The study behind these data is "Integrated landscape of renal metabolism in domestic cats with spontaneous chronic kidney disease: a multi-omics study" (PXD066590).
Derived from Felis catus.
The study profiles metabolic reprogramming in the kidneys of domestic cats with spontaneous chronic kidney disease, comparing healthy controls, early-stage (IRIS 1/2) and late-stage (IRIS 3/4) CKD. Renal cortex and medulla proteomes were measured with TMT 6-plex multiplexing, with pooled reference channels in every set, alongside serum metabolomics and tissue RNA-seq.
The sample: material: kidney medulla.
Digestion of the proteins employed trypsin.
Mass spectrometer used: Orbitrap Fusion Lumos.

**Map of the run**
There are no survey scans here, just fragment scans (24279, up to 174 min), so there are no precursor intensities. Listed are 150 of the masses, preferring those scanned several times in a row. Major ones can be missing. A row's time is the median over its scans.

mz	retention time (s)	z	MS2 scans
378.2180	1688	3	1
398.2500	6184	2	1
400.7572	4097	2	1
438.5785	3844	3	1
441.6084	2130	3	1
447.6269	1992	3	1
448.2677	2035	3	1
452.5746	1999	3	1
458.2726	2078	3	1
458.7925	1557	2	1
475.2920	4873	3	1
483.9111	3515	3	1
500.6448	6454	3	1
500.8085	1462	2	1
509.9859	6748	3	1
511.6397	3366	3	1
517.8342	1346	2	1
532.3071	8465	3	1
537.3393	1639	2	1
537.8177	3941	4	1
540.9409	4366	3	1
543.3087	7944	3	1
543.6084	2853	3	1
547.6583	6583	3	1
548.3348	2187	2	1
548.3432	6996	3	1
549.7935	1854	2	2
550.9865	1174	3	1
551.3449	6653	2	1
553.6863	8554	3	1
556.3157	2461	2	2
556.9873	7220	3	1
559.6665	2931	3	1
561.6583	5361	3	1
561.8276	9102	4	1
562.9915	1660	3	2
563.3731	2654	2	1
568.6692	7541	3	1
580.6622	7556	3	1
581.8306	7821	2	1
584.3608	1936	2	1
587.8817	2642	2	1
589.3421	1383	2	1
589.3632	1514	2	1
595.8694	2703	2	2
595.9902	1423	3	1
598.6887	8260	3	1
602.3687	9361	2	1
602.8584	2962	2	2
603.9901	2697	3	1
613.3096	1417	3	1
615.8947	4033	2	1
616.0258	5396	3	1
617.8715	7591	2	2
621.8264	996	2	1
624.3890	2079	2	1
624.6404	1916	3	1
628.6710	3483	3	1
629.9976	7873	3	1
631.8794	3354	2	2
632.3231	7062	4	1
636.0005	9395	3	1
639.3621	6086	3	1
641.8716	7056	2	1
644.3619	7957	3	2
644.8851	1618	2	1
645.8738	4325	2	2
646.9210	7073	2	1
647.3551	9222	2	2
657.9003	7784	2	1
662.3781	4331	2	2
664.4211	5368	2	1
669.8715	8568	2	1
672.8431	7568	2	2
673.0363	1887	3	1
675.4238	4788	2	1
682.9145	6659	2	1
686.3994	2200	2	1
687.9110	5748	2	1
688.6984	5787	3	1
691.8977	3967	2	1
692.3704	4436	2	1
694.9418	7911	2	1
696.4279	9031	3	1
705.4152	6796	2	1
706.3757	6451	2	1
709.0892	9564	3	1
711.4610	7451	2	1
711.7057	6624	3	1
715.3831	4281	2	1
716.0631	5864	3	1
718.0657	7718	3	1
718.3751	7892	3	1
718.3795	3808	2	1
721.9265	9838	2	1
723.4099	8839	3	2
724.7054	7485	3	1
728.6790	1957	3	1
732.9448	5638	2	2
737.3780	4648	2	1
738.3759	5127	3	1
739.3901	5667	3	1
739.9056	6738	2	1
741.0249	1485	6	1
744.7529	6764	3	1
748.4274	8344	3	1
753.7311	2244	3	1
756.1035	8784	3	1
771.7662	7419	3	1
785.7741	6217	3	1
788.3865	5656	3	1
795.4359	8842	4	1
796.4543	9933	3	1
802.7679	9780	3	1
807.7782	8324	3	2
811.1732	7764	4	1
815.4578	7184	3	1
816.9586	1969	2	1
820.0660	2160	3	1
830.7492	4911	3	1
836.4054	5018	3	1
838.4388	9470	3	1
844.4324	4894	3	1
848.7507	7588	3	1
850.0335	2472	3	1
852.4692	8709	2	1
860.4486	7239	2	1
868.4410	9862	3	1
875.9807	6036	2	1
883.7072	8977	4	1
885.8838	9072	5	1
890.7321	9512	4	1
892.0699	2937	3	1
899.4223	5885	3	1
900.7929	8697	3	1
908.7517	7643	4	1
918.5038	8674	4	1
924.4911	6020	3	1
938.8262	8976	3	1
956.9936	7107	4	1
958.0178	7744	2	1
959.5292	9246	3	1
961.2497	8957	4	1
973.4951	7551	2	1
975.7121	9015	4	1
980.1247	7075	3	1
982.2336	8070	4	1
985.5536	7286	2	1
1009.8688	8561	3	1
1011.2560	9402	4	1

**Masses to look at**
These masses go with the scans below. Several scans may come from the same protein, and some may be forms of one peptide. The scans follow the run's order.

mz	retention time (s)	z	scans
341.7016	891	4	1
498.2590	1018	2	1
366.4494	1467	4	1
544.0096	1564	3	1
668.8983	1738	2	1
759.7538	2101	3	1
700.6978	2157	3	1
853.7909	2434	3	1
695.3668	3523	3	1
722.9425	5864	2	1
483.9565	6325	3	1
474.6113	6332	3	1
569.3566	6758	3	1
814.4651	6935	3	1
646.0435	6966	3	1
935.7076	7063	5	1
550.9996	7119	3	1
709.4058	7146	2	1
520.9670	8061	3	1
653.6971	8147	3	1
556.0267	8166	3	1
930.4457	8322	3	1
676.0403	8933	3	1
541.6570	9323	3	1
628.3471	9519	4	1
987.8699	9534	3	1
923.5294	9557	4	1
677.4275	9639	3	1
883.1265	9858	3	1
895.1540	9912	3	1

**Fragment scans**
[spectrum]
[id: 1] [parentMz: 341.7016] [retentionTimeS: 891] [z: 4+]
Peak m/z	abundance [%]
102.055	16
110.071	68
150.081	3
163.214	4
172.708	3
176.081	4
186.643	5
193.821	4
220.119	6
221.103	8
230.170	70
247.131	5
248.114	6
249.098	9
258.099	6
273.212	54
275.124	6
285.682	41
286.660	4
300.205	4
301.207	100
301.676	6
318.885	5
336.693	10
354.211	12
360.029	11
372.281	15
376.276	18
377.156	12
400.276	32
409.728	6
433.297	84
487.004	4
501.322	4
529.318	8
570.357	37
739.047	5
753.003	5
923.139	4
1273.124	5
Marked peaks: 376.276 y1, 433.297 y2, 570.357 y3, 285.682 y3^2+, 354.211 y4^2+, 301.207 b1, 400.276 b2, 529.318 b3, 409.728 y5-NH3^2+, 273.212 a1, 372.281 a2, 501.322 a3, 247.131 int(HH-CO), 275.124 int(HH), 102.055 Imm-E, 110.071 Imm-H, 230.170 intact tag
Possible identities:
- (tmt)-AVEQHHGK(tmt): confident

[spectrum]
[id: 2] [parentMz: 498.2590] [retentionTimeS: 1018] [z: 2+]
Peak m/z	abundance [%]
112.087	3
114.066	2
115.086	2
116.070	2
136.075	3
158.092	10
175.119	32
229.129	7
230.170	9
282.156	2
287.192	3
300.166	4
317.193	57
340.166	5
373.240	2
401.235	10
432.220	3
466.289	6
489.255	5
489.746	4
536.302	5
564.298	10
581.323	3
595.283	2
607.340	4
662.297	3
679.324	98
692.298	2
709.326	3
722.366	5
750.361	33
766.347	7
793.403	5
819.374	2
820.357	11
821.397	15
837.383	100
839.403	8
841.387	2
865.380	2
Marked peaks: 175.119 y1, 317.193 y3, 432.220 y4, 595.283 y5, 709.326 y6, 287.192 b1, 401.235 b2, 564.298 b3, 679.324 b4, 750.361 b5, 821.397 b6, 158.092 y1-NH3, 229.129 y2-NH3, 300.166 y3-NH3, 692.298 y6-NH3, 662.297 b4-NH3, 373.240 a2, 536.302 a3, 722.366 a5, 793.403 a6, 489.255 precursor-H2O^2+, 489.746 precursor-NH3^2+, 112.087 Imm-R-NH3, 136.075 Imm-Y, 230.170 intact tag
Possible identities:
- (tmt)-GNYDAAR: confident

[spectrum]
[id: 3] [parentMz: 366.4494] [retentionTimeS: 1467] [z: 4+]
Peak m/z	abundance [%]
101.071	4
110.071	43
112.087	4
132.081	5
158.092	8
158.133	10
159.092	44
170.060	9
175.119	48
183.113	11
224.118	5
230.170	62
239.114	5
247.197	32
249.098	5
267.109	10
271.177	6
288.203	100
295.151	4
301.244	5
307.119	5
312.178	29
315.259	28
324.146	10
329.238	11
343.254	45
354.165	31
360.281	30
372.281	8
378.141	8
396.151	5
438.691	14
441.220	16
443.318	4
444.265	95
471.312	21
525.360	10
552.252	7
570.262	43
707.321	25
Marked peaks: 175.119 y1, 312.178 y2, 441.220 y3, 570.262 y4, 707.321 y5, 354.165 y5^2+, 343.254 b1, 471.312 b2, 158.092 y1-NH3, 295.151 y2-NH3, 552.252 y4-H2O, 438.691 y6-NH3^2+, 315.259 a1, 443.318 a2, 239.114 int(HE-CO), 249.098 int(HE-H2O), 267.109 int(HE), 324.146 int(WH), 378.141 int(HEE-H2O), 396.151 int(HEE), 101.071 Imm-Q, 110.071 Imm-H, 112.087 Imm-R-NH3, 159.092 Imm-W, 230.170 intact tag
Possible identities:
- (tmt)-IQVWHEEHR: confident

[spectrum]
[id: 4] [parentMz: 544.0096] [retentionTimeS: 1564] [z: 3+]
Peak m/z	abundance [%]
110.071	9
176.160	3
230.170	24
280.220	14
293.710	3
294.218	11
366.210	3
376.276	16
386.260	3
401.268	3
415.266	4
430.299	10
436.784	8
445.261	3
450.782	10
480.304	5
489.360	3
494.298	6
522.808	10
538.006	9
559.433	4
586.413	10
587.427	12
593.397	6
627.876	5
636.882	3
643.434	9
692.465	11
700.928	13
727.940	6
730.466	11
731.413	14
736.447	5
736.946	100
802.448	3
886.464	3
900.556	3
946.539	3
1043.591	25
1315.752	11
Marked peaks: 376.276 y1, 489.360 y2, 586.413 y3, 293.710 y3^2+, 643.434 y4, 730.466 y5, 946.539 y7, 1043.591 y8, 587.427 b1, 294.218 b1^2+, 386.260 b3^2+, 900.556 b4, 450.782 b4^2+, 494.298 b5^2+, 522.808 b6^2+, 627.876 b8^2+, 559.433 a1, 538.006 precursor-H2O^3+, 230.170 intact tag
Possible identities:
- (tmt)-K(tmt)PSESGPLK(tmt): confident

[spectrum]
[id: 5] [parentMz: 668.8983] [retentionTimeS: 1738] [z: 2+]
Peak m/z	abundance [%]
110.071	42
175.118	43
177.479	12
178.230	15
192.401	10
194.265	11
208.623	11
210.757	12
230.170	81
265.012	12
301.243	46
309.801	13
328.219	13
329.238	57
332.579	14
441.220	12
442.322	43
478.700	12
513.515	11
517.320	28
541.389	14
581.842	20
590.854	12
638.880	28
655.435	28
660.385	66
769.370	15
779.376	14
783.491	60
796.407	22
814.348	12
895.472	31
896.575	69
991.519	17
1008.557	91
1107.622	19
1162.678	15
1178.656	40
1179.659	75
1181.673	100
Marked peaks: 175.118 y1, 441.220 y3, 796.407 y6, 895.472 y7, 1008.557 y8, 329.238 b1, 442.322 b2, 541.389 b3, 655.435 b4, 783.491 b5, 896.575 b6, 517.320 b7^2+, 1162.678 b8, 581.842 b8^2+, 779.376 y6-NH3, 301.243 a1, 660.385 precursor-NH3^2+, 110.071 Imm-H, 230.170 intact tag
Possible identities:
- (tmt)-VLVNQLHER: confident

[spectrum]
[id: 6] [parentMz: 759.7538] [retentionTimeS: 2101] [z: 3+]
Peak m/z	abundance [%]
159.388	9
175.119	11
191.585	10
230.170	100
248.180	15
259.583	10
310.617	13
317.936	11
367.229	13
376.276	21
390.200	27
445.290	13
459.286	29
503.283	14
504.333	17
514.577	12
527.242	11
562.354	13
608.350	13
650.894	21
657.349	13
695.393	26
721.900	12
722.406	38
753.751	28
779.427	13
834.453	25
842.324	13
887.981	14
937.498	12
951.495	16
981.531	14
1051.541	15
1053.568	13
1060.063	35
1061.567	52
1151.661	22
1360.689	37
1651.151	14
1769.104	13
Marked peaks: 376.276 y1, 504.333 y2, 834.453 y5, 1360.689 y11, 887.981 y13^2+, 390.200 b1, 503.283 b2, 459.286 b4^2+, 608.350 b8^2+, 722.406 b10^2+, 779.427 b11^2+, 951.495 b14^2+, 753.751 precursor-H2O^3+, 230.170 intact tag
Possible identities:
- (tmt)-C(cam)IGK(tmt)PGGSLDNSEQK(tmt): confident

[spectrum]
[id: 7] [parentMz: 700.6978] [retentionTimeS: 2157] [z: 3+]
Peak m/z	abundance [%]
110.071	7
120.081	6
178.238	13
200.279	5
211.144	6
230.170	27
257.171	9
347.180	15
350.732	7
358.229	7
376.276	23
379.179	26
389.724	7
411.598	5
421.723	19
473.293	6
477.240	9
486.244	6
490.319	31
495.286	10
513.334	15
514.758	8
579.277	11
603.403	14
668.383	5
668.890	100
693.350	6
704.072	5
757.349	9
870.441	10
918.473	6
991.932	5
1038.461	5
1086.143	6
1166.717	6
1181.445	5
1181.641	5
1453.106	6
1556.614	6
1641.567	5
Marked peaks: 376.276 y1, 490.319 y2, 603.403 y3, 350.732 y4^2+, 358.229 b1, 495.286 b2, 757.349 b4, 379.179 b4^2+, 870.441 b5, 486.244 b6^2+, 514.758 b7^2+, 579.277 b8^2+, 473.293 y2-NH3, 693.350 b4-CH4SO, 477.240 b6-H2O^2+, 110.071 Imm-H, 230.170 intact tag
Possible identities:
- (tmt)-QHM(ox)DITGEENPLNK(tmt): confident

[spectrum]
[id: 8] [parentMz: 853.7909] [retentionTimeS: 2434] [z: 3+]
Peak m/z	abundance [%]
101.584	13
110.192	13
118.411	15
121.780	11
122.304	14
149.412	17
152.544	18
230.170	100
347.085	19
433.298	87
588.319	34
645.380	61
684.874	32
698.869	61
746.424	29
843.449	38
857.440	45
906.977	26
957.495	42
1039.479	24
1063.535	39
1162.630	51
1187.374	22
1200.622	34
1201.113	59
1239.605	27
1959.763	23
Marked peaks: nothing assigned
Possible identities: unassigned

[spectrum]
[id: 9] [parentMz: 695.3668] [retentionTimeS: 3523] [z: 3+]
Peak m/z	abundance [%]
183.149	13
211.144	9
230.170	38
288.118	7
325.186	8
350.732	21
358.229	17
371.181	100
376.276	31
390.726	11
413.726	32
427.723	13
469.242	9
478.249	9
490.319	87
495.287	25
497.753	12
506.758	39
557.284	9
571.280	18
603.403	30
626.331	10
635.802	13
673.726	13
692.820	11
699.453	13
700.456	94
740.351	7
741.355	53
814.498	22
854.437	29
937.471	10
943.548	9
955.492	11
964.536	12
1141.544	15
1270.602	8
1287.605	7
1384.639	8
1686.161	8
Relative to scan 7, the neutral mass is about 15.99 Da lighter. Shared peaks include scan 7's b1, b2, y1, y2, y3 and y4^2+. Shifted by that mass, divided by the ion's charge: scan 7's b4 to 741.355, b4^2+ to 371.181, b5 to 854.437, b6^2+ to 478.249, b7^2+ to 506.758.
Marked peaks: 376.276 y1, 490.319 y2, 603.403 y3, 700.456 y4, 350.732 y4^2+, 814.498 y5, 943.548 y6, 358.229 b1, 495.287 b2, 626.331 b3, 741.355 b4, 371.181 b4^2+, 854.437 b5, 427.723 b5^2+, 955.492 b6, 478.249 b6^2+, 506.758 b7^2+, 1141.544 b8, 571.280 b8^2+, 1270.602 b9, 635.802 b9^2+, 1384.639 b10, 692.820 b10^2+, 937.471 b6-H2O, 469.242 b6-H2O^2+, 497.753 b7-H2O^2+, 183.149 int(PL-CO), 211.144 int(PL), 288.118 int(TGE), 325.186 int(NPL), 230.170 intact tag
Possible identities:
- (tmt)-QHMDITGEENPLNK(tmt): confident

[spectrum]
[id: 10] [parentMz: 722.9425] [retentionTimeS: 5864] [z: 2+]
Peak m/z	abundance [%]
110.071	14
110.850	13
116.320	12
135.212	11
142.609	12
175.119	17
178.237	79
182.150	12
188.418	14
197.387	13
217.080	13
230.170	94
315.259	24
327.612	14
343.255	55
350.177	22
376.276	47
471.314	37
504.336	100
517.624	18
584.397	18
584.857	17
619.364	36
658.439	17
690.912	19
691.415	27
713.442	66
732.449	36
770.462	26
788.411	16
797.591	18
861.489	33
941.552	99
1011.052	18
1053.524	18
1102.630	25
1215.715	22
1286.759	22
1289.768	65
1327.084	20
Marked peaks: 376.276 y1, 504.336 y2, 619.364 y3, 732.449 y4, 861.489 y5, 1102.630 y7, 343.255 b1, 471.314 b2, 584.397 b3, 713.442 b4, 941.552 b6, 315.259 a1, 230.170 intact tag
Possible identities:
- (tmt)-LQLEIDQK(tmt): confident

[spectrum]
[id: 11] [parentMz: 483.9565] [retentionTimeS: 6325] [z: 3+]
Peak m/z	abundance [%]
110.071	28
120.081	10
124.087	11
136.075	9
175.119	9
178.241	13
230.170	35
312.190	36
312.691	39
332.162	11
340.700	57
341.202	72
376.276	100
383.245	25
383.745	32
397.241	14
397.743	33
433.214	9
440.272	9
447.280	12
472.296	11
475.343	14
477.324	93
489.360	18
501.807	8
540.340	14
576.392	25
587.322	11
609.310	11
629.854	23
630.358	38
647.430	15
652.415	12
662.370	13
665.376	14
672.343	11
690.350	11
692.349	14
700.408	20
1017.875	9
Marked peaks: 376.276 y1, 477.324 y2, 576.392 y3, 647.430 y4, 433.214 b4, 690.350 b7, 672.343 b7-H2O, 332.162 int(LM(ox)A), 230.170 intact tag
Possible identities:
- TLM(ox)ALGSLAVTK(tmt): confident

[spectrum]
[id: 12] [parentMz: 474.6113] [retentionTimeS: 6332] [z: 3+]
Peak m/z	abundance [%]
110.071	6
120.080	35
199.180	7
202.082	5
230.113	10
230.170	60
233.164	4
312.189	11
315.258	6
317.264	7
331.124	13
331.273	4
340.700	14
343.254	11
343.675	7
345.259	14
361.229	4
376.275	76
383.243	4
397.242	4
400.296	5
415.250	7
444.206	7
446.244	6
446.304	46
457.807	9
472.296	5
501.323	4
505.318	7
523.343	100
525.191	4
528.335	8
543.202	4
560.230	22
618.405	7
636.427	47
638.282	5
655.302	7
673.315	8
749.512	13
Marked peaks: 376.275 y1, 523.343 y2, 636.427 y3, 749.512 y4, 230.113 b2, 560.230 b5, 673.315 b6, 543.202 b5-NH3, 655.302 b6-H2O, 202.082 int(SN), 331.124 int(SNE), 444.206 int(SNEI), 120.080 Imm-F, 230.170 intact tag
Possible identities:
- TQSNEILLFK(tmt): confident

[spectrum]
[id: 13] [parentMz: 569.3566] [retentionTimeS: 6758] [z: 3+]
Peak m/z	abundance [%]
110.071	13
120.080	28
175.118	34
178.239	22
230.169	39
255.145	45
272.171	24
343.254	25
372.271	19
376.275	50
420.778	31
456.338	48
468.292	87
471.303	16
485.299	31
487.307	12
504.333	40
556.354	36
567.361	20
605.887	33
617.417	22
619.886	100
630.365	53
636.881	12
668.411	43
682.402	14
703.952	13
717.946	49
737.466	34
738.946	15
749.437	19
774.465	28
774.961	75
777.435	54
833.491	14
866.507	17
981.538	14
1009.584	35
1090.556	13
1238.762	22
Marked peaks: 175.118 y1, 272.171 y2, 468.292 y4, 567.361 y5, 737.466 y7, 866.507 y8, 981.538 y9, 682.402 y12^2+, 343.254 b1, 456.338 b2, 420.778 b5^2+, 485.299 b6^2+, 1238.762 b9, 619.886 b9^2+, 668.411 b10^2+, 717.946 b11^2+, 255.145 y2-NH3, 1009.584 b7-NH3, 230.169 intact tag
Possible identities:
- (tmt)-LLIRDEGLVPVPR: confident
Another precursor seems to contribute: (tmt)-GLTEFPSELQK(tmt), 3+, precursor 569.66. Ions: 376.275 y1, 504.333 y2, 617.417 y3, 630.365 b4, 777.435 b5, 833.491 y5, 1090.556 b8

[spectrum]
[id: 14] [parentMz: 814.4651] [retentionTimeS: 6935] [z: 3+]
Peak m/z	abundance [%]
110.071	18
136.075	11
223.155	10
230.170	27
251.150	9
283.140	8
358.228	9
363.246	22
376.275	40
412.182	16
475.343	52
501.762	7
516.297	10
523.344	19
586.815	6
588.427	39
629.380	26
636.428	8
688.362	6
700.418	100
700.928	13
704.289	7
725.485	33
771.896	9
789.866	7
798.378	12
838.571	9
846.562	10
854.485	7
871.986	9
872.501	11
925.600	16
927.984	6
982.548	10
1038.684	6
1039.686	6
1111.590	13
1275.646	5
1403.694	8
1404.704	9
Marked peaks: 376.275 y1, 475.343 y2, 588.427 y3, 725.485 y4, 363.246 y4^2+, 838.571 y5, 925.600 y6, 1038.684 y7, 358.228 b1, 516.297 b3, 629.380 b4, 700.418 b5, 854.485 b7, 982.548 b8, 1111.590 b9, 1403.694 b11, 223.155 int(LH-CO), 251.150 int(LH), 283.140 int(PGQ), 412.182 int(PGQE), 704.289 int(PGQEYE), 110.071 Imm-H, 136.075 Imm-Y, 230.170 intact tag, 1039.686 y7 13C, 1404.704 b11 13C
Possible identities:
- (tmt)-QTGLAPGQEYEISLHIVK(tmt): confident

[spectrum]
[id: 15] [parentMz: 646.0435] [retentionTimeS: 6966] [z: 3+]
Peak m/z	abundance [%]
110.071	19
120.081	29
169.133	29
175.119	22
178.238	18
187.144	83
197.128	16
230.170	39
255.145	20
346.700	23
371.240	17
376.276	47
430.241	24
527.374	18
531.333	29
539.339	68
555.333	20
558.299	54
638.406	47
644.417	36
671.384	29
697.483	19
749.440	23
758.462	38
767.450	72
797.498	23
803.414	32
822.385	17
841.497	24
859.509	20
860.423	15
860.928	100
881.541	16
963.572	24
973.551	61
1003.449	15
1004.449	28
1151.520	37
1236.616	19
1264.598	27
Marked peaks: 376.276 y1, 539.339 y2, 638.406 y3, 767.450 y4, 963.572 y6, 531.333 b3, 644.417 b4, 758.462 b5, 859.509 b6, 973.551 b7, 749.440 y4-H2O, 841.497 b6-H2O, 230.170 intact tag
Possible identities:
- (tmt)-SLTINTNPVEVYK(tmt): confident

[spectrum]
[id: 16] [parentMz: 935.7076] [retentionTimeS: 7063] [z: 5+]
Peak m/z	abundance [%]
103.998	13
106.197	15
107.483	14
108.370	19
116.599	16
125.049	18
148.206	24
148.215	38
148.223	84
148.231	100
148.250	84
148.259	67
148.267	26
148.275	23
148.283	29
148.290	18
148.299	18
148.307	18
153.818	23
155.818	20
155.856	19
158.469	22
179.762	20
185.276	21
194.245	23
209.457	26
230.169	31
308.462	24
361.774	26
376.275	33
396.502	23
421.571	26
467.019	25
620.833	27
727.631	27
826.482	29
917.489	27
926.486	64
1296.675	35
Marked peaks: nothing assigned
Possible identities: none found

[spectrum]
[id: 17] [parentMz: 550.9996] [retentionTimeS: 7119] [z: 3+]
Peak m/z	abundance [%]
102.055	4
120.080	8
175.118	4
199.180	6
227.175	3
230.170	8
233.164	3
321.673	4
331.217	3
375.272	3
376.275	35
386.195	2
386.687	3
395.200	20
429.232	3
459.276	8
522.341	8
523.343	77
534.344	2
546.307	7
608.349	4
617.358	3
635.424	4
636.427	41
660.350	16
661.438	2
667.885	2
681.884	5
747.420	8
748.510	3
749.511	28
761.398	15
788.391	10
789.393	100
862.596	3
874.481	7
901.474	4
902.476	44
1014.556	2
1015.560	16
Against scan 12, the neutral mass is about 229.16 Da heavier. Shared peaks include scan 12's y1, y2, y3 and y4. Shifted by that mass: that scan's b2 to 459.276, b5 to 789.393, b6 to 902.476.
Marked peaks: 376.275 y1, 523.343 y2, 636.427 y3, 749.511 y4, 862.596 y5, 331.217 b1, 459.276 b2, 546.307 b3, 660.350 b4, 789.393 b5, 902.476 b6, 1015.560 b7, 761.398 a5, 874.481 a6, 199.180 int(IL-CO), 227.175 int(IL), 102.055 Imm-E, 120.080 Imm-F, 230.170 intact tag
Possible identities:
- (tmt)-TQSNEILLFK(tmt): confident

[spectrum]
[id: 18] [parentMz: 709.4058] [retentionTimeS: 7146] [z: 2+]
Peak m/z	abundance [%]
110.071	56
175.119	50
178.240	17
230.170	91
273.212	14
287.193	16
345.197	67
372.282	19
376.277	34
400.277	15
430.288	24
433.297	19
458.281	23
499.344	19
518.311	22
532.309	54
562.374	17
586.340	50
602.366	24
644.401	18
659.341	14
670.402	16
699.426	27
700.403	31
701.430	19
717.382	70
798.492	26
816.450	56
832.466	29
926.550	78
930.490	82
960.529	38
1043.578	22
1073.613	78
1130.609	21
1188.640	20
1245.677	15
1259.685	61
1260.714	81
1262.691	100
Marked peaks: 175.119 y1, 602.366 y5, 701.430 y6, 832.466 y7, 960.529 y8, 1073.613 y9, 345.197 b1, 458.281 b2, 586.340 b3, 717.382 b4, 816.450 b5, 930.490 b6, 1043.578 b7, 1130.609 b8, 430.288 a2, 700.403 precursor-H2O^2+, 230.170 intact tag
Possible identities:
- (tmt)-DLQMVNISLR: confident

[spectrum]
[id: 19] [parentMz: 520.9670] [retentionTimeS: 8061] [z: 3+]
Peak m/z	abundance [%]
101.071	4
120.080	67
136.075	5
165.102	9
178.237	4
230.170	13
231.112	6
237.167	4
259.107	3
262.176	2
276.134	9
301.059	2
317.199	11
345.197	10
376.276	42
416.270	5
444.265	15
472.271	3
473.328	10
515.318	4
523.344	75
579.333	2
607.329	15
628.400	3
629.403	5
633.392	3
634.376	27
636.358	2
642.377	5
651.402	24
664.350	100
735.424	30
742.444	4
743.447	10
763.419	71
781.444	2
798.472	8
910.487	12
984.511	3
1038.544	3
Marked peaks: 376.276 y1, 523.344 y2, 262.176 y2^2+, 651.402 y3, 798.472 y4, 345.197 b1, 444.265 b2, 607.329 b3, 664.350 b4, 763.419 b5, 910.487 b6, 1038.544 b7, 633.392 y3-H2O, 634.376 y3-NH3, 781.444 y4-NH3, 317.199 a1, 416.270 a2, 579.333 a3, 636.358 a4, 735.424 a5, 276.134 int(FQ), 101.071 Imm-Q, 120.080 Imm-F, 136.075 Imm-Y, 230.170 intact tag
Possible identities:
- (tmt)-DVYGVFQFK(tmt): confident

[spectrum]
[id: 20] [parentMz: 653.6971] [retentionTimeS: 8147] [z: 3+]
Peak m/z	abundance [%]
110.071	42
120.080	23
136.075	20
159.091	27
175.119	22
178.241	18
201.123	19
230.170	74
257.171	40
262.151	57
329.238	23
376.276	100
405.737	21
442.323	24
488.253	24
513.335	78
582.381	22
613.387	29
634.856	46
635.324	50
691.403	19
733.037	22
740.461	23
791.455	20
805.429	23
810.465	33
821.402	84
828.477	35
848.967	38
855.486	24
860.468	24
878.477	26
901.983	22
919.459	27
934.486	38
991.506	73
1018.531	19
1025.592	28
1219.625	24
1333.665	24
Marked peaks: 376.276 y1, 513.335 y2, 257.171 y2^2+, 740.461 y4, 855.486 y5, 1025.592 y7, 488.253 b2, 635.324 b3, 821.402 b4, 934.486 b5, 991.506 b6, 1219.625 b8, 1333.665 b9, 110.071 Imm-H, 120.080 Imm-F, 159.091 Imm-W, 230.170 intact tag
Possible identities:
- (tmt)-EEFWLGLDNLHK(tmt): confident

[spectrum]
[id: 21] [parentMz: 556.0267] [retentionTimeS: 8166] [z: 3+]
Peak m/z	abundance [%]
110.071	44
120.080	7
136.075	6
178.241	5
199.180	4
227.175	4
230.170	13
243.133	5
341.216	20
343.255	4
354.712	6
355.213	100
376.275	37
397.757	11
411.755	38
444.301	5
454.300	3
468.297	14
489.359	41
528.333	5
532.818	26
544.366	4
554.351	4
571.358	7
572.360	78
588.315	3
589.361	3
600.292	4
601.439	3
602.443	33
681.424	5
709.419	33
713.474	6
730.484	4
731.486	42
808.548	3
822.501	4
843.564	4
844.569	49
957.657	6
Marked peaks: 376.275 y1, 489.359 y2, 602.443 y3, 731.486 y4, 844.569 y5, 957.657 y6, 343.255 b1, 444.301 b2, 572.360 b3, 709.419 b4, 355.213 b4^2+, 822.501 b5, 411.755 b5^2+, 468.297 b6^2+, 532.818 b7^2+, 589.361 b8^2+, 713.474 y4-H2O, 554.351 b3-H2O, 544.366 a3, 681.424 a4, 199.180 int(LL-CO), 227.175 int(LL), 243.133 int(LE), 110.071 Imm-H, 230.170 intact tag
Possible identities:
- (tmt)-LTQHLLELLK(tmt): confident

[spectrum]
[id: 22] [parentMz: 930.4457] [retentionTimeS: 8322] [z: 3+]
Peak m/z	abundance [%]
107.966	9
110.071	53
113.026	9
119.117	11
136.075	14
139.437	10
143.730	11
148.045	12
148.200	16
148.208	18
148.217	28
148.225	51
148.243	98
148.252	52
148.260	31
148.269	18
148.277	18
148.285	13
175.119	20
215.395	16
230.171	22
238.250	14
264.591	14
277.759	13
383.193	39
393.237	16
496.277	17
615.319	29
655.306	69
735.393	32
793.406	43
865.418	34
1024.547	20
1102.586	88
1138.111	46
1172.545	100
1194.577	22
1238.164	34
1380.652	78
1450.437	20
Marked peaks: 175.119 y1, 615.319 y5, 865.418 y7, 1194.577 y10, 1380.652 y11, 393.237 b1, 793.406 b4, 1172.545 b7, 655.306 b8^2+, 110.071 Imm-H, 136.075 Imm-Y, 230.171 intact tag
Possible identities:
- (tmt)-YVWDYTDHVWTEVYSPSQQR via the M+1 peak: probable

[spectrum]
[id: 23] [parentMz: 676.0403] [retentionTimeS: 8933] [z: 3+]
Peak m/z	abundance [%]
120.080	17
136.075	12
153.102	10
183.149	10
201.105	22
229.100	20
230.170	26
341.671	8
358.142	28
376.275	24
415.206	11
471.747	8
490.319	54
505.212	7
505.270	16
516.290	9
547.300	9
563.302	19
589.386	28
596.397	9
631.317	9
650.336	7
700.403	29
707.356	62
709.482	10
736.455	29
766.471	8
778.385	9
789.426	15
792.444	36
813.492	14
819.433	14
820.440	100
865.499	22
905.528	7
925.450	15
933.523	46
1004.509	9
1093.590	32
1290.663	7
Marked peaks: 376.275 y1, 490.319 y2, 589.386 y3, 736.455 y4, 865.499 y5, 1093.590 y7, 547.300 y7^2+, 563.302 b3, 650.336 b4, 707.356 b5, 820.440 b6, 933.523 b7, 1290.663 b10, 792.444 a6, 905.528 a7, 201.105 int(PM-CO), 229.100 int(PM), 358.142 int(PME), 505.212 int(PMEF), 120.080 Imm-F, 230.170 intact tag
Possible identities:
- (tmt)-AFDSGIIPMEFVNK(tmt): confident

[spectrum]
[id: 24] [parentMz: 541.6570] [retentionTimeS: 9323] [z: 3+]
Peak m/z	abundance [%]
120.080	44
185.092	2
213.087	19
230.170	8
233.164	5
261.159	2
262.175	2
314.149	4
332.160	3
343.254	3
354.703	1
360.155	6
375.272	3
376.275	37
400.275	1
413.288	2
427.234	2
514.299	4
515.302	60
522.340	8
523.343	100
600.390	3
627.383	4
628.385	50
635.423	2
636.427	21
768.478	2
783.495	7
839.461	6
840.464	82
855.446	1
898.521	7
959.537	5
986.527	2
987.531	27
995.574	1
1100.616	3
Marked peaks: 376.275 y1, 523.343 y2, 262.175 y2^2+, 636.427 y3, 783.495 y4, 898.521 y5, 995.574 y6, 343.254 b1, 400.275 b2, 515.302 b3, 628.385 b4, 840.464 b6, 987.531 b7, 1100.616 b8, 600.390 a4, 959.537 a7, 185.092 int(PD-CO), 213.087 int(PD), 233.164 int(FL-CO), 261.159 int(FL), 360.155 int(PDF), 120.080 Imm-F, 230.170 intact tag
Possible identities:
- (tmt)-LGDIPDFLFK(tmt): confident

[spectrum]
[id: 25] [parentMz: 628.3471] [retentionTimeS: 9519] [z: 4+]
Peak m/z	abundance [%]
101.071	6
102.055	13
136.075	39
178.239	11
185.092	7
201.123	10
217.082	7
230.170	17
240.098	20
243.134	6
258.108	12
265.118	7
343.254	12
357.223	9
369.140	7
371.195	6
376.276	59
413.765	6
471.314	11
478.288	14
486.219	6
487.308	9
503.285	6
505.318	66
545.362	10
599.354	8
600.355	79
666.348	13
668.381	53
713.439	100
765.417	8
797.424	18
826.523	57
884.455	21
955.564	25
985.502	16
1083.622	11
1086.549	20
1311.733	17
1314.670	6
Marked peaks: 376.276 y1, 505.318 y2, 668.381 y3, 797.424 y4, 884.455 y5, 985.502 y6, 1086.549 y7, 1314.670 y9, 343.254 b1, 471.314 b2, 600.355 b3, 713.439 b4, 826.523 b5, 955.564 b6, 1083.622 b7, 1311.733 b9, 487.308 y2-H2O, 217.082 int(SE), 240.098 int(QE-H2O), 243.134 int(EI), 258.108 int(QE), 371.195 int(QEI), 486.219 int(EQLD), 101.071 Imm-Q, 102.055 Imm-E, 136.075 Imm-Y, 230.170 intact tag
Possible identities:
- (tmt)-IQEIIEQLDITTSEYEK(tmt): confident

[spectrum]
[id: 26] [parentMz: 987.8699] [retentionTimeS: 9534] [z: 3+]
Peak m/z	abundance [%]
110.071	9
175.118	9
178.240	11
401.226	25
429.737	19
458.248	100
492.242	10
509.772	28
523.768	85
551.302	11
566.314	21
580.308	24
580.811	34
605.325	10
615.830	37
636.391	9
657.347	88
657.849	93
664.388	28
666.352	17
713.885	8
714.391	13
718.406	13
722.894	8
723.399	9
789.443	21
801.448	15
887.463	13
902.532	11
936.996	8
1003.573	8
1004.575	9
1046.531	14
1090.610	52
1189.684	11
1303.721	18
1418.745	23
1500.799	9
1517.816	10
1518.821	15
Marked peaks: 175.118 y1, 492.242 y4, 605.325 y5, 718.406 y6, 789.443 y7, 902.532 y8, 1003.573 y9, 1090.610 y10, 1189.684 y11, 1303.721 y12, 1418.745 y13, 1517.816 y14, 551.302 b3, 664.388 b4, 801.448 b5, 401.226 b5^2+, 429.737 b6^2+, 458.248 b7^2+, 1046.531 b8, 523.768 b8^2+, 580.308 b9^2+, 615.830 b10^2+, 666.352 b11^2+, 722.894 b12^2+, 1500.799 y14-NH3, 657.347 b11-H2O^2+, 713.885 b12-H2O^2+, 636.391 a4, 110.071 Imm-H, 580.811 b9^2+ 13C, 657.849 b11-H2O^2+ 13C, 714.391 b12-H2O^2+ 13C, 723.399 b12^2+ 13C, 1004.575 y9 13C, 1518.821 y14 13C
Possible identities:
- (tmt)-YGTLHGGMIATLVDNVSTLALISTER: confident

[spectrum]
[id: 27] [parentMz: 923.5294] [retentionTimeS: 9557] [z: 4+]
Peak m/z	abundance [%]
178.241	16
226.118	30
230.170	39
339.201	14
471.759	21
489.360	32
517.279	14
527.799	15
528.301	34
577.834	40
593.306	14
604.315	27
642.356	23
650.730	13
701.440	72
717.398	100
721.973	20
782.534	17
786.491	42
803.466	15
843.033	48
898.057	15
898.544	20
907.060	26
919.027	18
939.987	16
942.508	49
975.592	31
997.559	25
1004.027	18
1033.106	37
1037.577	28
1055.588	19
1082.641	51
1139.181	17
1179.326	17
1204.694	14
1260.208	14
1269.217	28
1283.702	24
Marked peaks: 489.360 y2, 701.440 y4, 721.973 y9^2+, 786.491 y10^2+, 843.033 y11^2+, 907.060 y12^2+, 975.592 y13^2+, 650.730 y13^3+, 1033.106 y14^2+, 1082.641 y15^2+, 1139.181 y16^2+, 1204.694 y17^2+, 803.466 y17^3+, 1269.217 y18^2+, 517.279 b3, 604.315 b4, 717.398 b5, 942.508 b7, 1055.588 b8, 1283.702 b10, 939.987 b15^2+, 1004.027 b16^2+, 997.559 b23^3+, 898.057 y12-H2O^2+, 898.544 y12-NH3^2+, 1260.208 y18-H2O^2+, 1037.577 b8-H2O, 919.027 precursor-H2O^4+, 226.118 int(PQ), 339.201 int(LPQ), 230.170 intact tag
Possible identities:
- (tmt)-EASSLPQLVEMIVDHQIETGLLK(tmt)PDLK(tmt): confident

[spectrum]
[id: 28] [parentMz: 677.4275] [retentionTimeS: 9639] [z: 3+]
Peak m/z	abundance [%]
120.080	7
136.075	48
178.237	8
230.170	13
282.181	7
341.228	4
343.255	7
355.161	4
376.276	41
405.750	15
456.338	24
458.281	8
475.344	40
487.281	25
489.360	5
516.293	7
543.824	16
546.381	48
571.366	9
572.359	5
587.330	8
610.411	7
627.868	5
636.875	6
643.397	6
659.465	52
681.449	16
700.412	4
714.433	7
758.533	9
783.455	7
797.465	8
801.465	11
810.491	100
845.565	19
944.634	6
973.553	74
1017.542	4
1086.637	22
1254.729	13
Marked peaks: 376.276 y1, 475.344 y2, 546.381 y3, 659.465 y4, 758.533 y5, 845.565 y6, 944.634 y7, 343.255 b1, 456.338 b2, 610.411 b4, 681.449 b5, 810.491 b6, 973.553 b7, 1086.637 b8, 1254.729 b10-H2O, 355.161 int(PGAE), 136.075 Imm-Y, 230.170 intact tag
Possible identities:
- (tmt)-LLPGAEYLVSVIAVK(tmt): confident

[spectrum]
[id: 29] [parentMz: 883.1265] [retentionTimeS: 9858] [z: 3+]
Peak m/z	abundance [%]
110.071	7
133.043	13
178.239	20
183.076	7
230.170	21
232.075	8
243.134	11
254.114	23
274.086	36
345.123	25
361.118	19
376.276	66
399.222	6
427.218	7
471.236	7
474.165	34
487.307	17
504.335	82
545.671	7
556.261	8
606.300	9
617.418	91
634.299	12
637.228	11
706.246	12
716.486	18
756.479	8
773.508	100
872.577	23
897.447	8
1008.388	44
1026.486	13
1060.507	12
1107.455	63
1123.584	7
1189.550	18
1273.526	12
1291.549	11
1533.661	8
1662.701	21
Marked peaks: 376.276 y1, 504.335 y2, 617.418 y3, 716.486 y4, 773.508 y5, 872.577 y6, 274.086 b2, 345.123 b3, 474.165 b4, 637.228 b5, 1008.388 b8, 1107.455 b9, 1291.549 b11, 1533.661 b13, 1662.701 b14, 487.307 y2-NH3, 756.479 y5-NH3, 706.246 b6-H2O, 1273.526 b11-H2O, 232.075 int(C(cam)A), 243.134 int(LE), 361.118 int(C(cam)AE), 399.222 int(ELVG), 427.218 int(PSLE), 471.236 int(SFHV), 556.261 int(PSLEE), 110.071 Imm-H, 133.043 Imm-C(cam), 230.170 intact tag
Possible identities:
- (ac)-AC(cam)AEYSFHVPSLEELVGVLQK(tmt): confident

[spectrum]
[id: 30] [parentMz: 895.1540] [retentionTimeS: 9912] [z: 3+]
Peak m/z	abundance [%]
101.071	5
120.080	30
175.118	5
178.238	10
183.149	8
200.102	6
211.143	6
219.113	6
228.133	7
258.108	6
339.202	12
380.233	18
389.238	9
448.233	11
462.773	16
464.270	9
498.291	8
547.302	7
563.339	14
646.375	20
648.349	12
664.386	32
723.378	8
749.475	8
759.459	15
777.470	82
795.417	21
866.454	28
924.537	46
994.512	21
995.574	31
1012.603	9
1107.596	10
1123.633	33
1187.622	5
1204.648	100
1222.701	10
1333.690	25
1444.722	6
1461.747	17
Marked peaks: 175.118 y1, 448.233 y3, 547.302 y4, 648.349 y5, 795.417 y6, 866.454 y7, 994.512 y8, 1107.596 y9, 1204.648 y10, 1333.690 y11, 1461.747 y12, 464.270 b2, 563.339 b3, 664.386 b4, 777.470 b5, 924.537 b6, 995.574 b7, 1123.633 b8, 1222.701 b9, 1187.622 y10-NH3, 1444.722 y12-NH3, 646.375 b4-H2O, 759.459 b5-H2O, 749.475 a5, 183.149 int(PL-CO), 200.102 int(AQ), 211.143 int(PL), 219.113 int(FA), 228.133 int(QV), 258.108 int(QE), 339.202 int(PLQ), 101.071 Imm-Q, 120.080 Imm-F
Possible identities:
- (tmt)-SFVTLFAQVQEPLQAFTVC(cam)LR: confident

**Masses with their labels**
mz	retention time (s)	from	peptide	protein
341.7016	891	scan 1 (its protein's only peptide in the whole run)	(tmt)-AVEQHHGK(tmt)	TXNDC17 (rests on one peptide)
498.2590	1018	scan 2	(tmt)-GNYDAAR	SAA
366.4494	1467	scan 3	(tmt)-IQVWHEEHR	MSN
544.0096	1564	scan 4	(tmt)-K(tmt)PSESGPLK(tmt)	IMMT
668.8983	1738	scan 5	(tmt)-VLVNQLHER	MCCC2
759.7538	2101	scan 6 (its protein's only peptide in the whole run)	(tmt)-C(cam)IGK(tmt)PGGSLDNSEQK(tmt)	TIMM13 (rests on one peptide)
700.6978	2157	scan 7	(tmt)-QHM(ox)DITGEENPLNK(tmt)	RNPEP
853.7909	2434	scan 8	no label	-
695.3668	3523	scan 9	(tmt)-QHMDITGEENPLNK(tmt)	RNPEP
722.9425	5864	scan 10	(tmt)-LQLEIDQK(tmt)	NUDC
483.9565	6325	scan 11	TLM(ox)ALGSLAVTK(tmt)	TAGLN
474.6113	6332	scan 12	TQSNEILLFK(tmt)	CRP
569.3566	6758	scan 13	(tmt)-LLIRDEGLVPVPR	IBA57
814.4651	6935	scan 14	(tmt)-QTGLAPGQEYEISLHIVK(tmt)	TNC
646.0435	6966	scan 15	(tmt)-SLTINTNPVEVYK(tmt)	IQGAP2
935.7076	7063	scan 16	no label	-
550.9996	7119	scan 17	(tmt)-TQSNEILLFK(tmt)	CRP
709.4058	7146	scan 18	(tmt)-DLQMVNISLR	PHB2
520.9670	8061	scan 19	(tmt)-DVYGVFQFK(tmt)	DDOST
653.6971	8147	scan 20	(tmt)-EEFWLGLDNLHK(tmt)	TNC
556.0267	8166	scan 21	(tmt)-LTQHLLELLK(tmt)	ACOT13
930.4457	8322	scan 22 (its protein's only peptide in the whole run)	(tmt)-YVWDYTDHVWTEVYSPSQQR via the M+1 peak	NGLY1 (rests on one peptide)
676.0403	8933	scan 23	(tmt)-AFDSGIIPMEFVNK(tmt)	ACLY
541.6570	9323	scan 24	(tmt)-LGDIPDFLFK(tmt)	LIPA
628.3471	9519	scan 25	(tmt)-IQEIIEQLDITTSEYEK(tmt)	60 kDa heat shock protein, mitochondrial (A0ABI7YC12)
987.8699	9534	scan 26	(tmt)-YGTLHGGMIATLVDNVSTLALISTER	ACOT13
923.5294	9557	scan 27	(tmt)-EASSLPQLVEMIVDHQIETGLLK(tmt)PDLK(tmt)	SLC4A4
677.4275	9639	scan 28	(tmt)-LLPGAEYLVSVIAVK(tmt)	TNC
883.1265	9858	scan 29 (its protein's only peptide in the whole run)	(ac)-AC(cam)AEYSFHVPSLEELVGVLQK(tmt)	CD1H11orf54 (rests on one peptide)
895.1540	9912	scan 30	(tmt)-SFVTLFAQVQEPLQAFTVC(cam)LR	CRP

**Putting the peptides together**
- Scans 12, 17 and 30: 2 peptides of Pentraxin family member (CRP, A0ABI7XJI2). These scans cover residues 37-57 and 75-84 of its 223 residues.
- Scans 14, 20 and 28: 3 peptides of Tenascin C (TNC, A0ABI7X4E5). These scans cover residues 770-787, 1860-1874 and 2143-2154 of its 2292 residues.
- Scans 21 and 26: 2 peptides of Thioesterase domain-containing protein (ACOT13, A0ABI7ZDU6). These scans cover residues 4-13 and 52-77 of its 145 residues.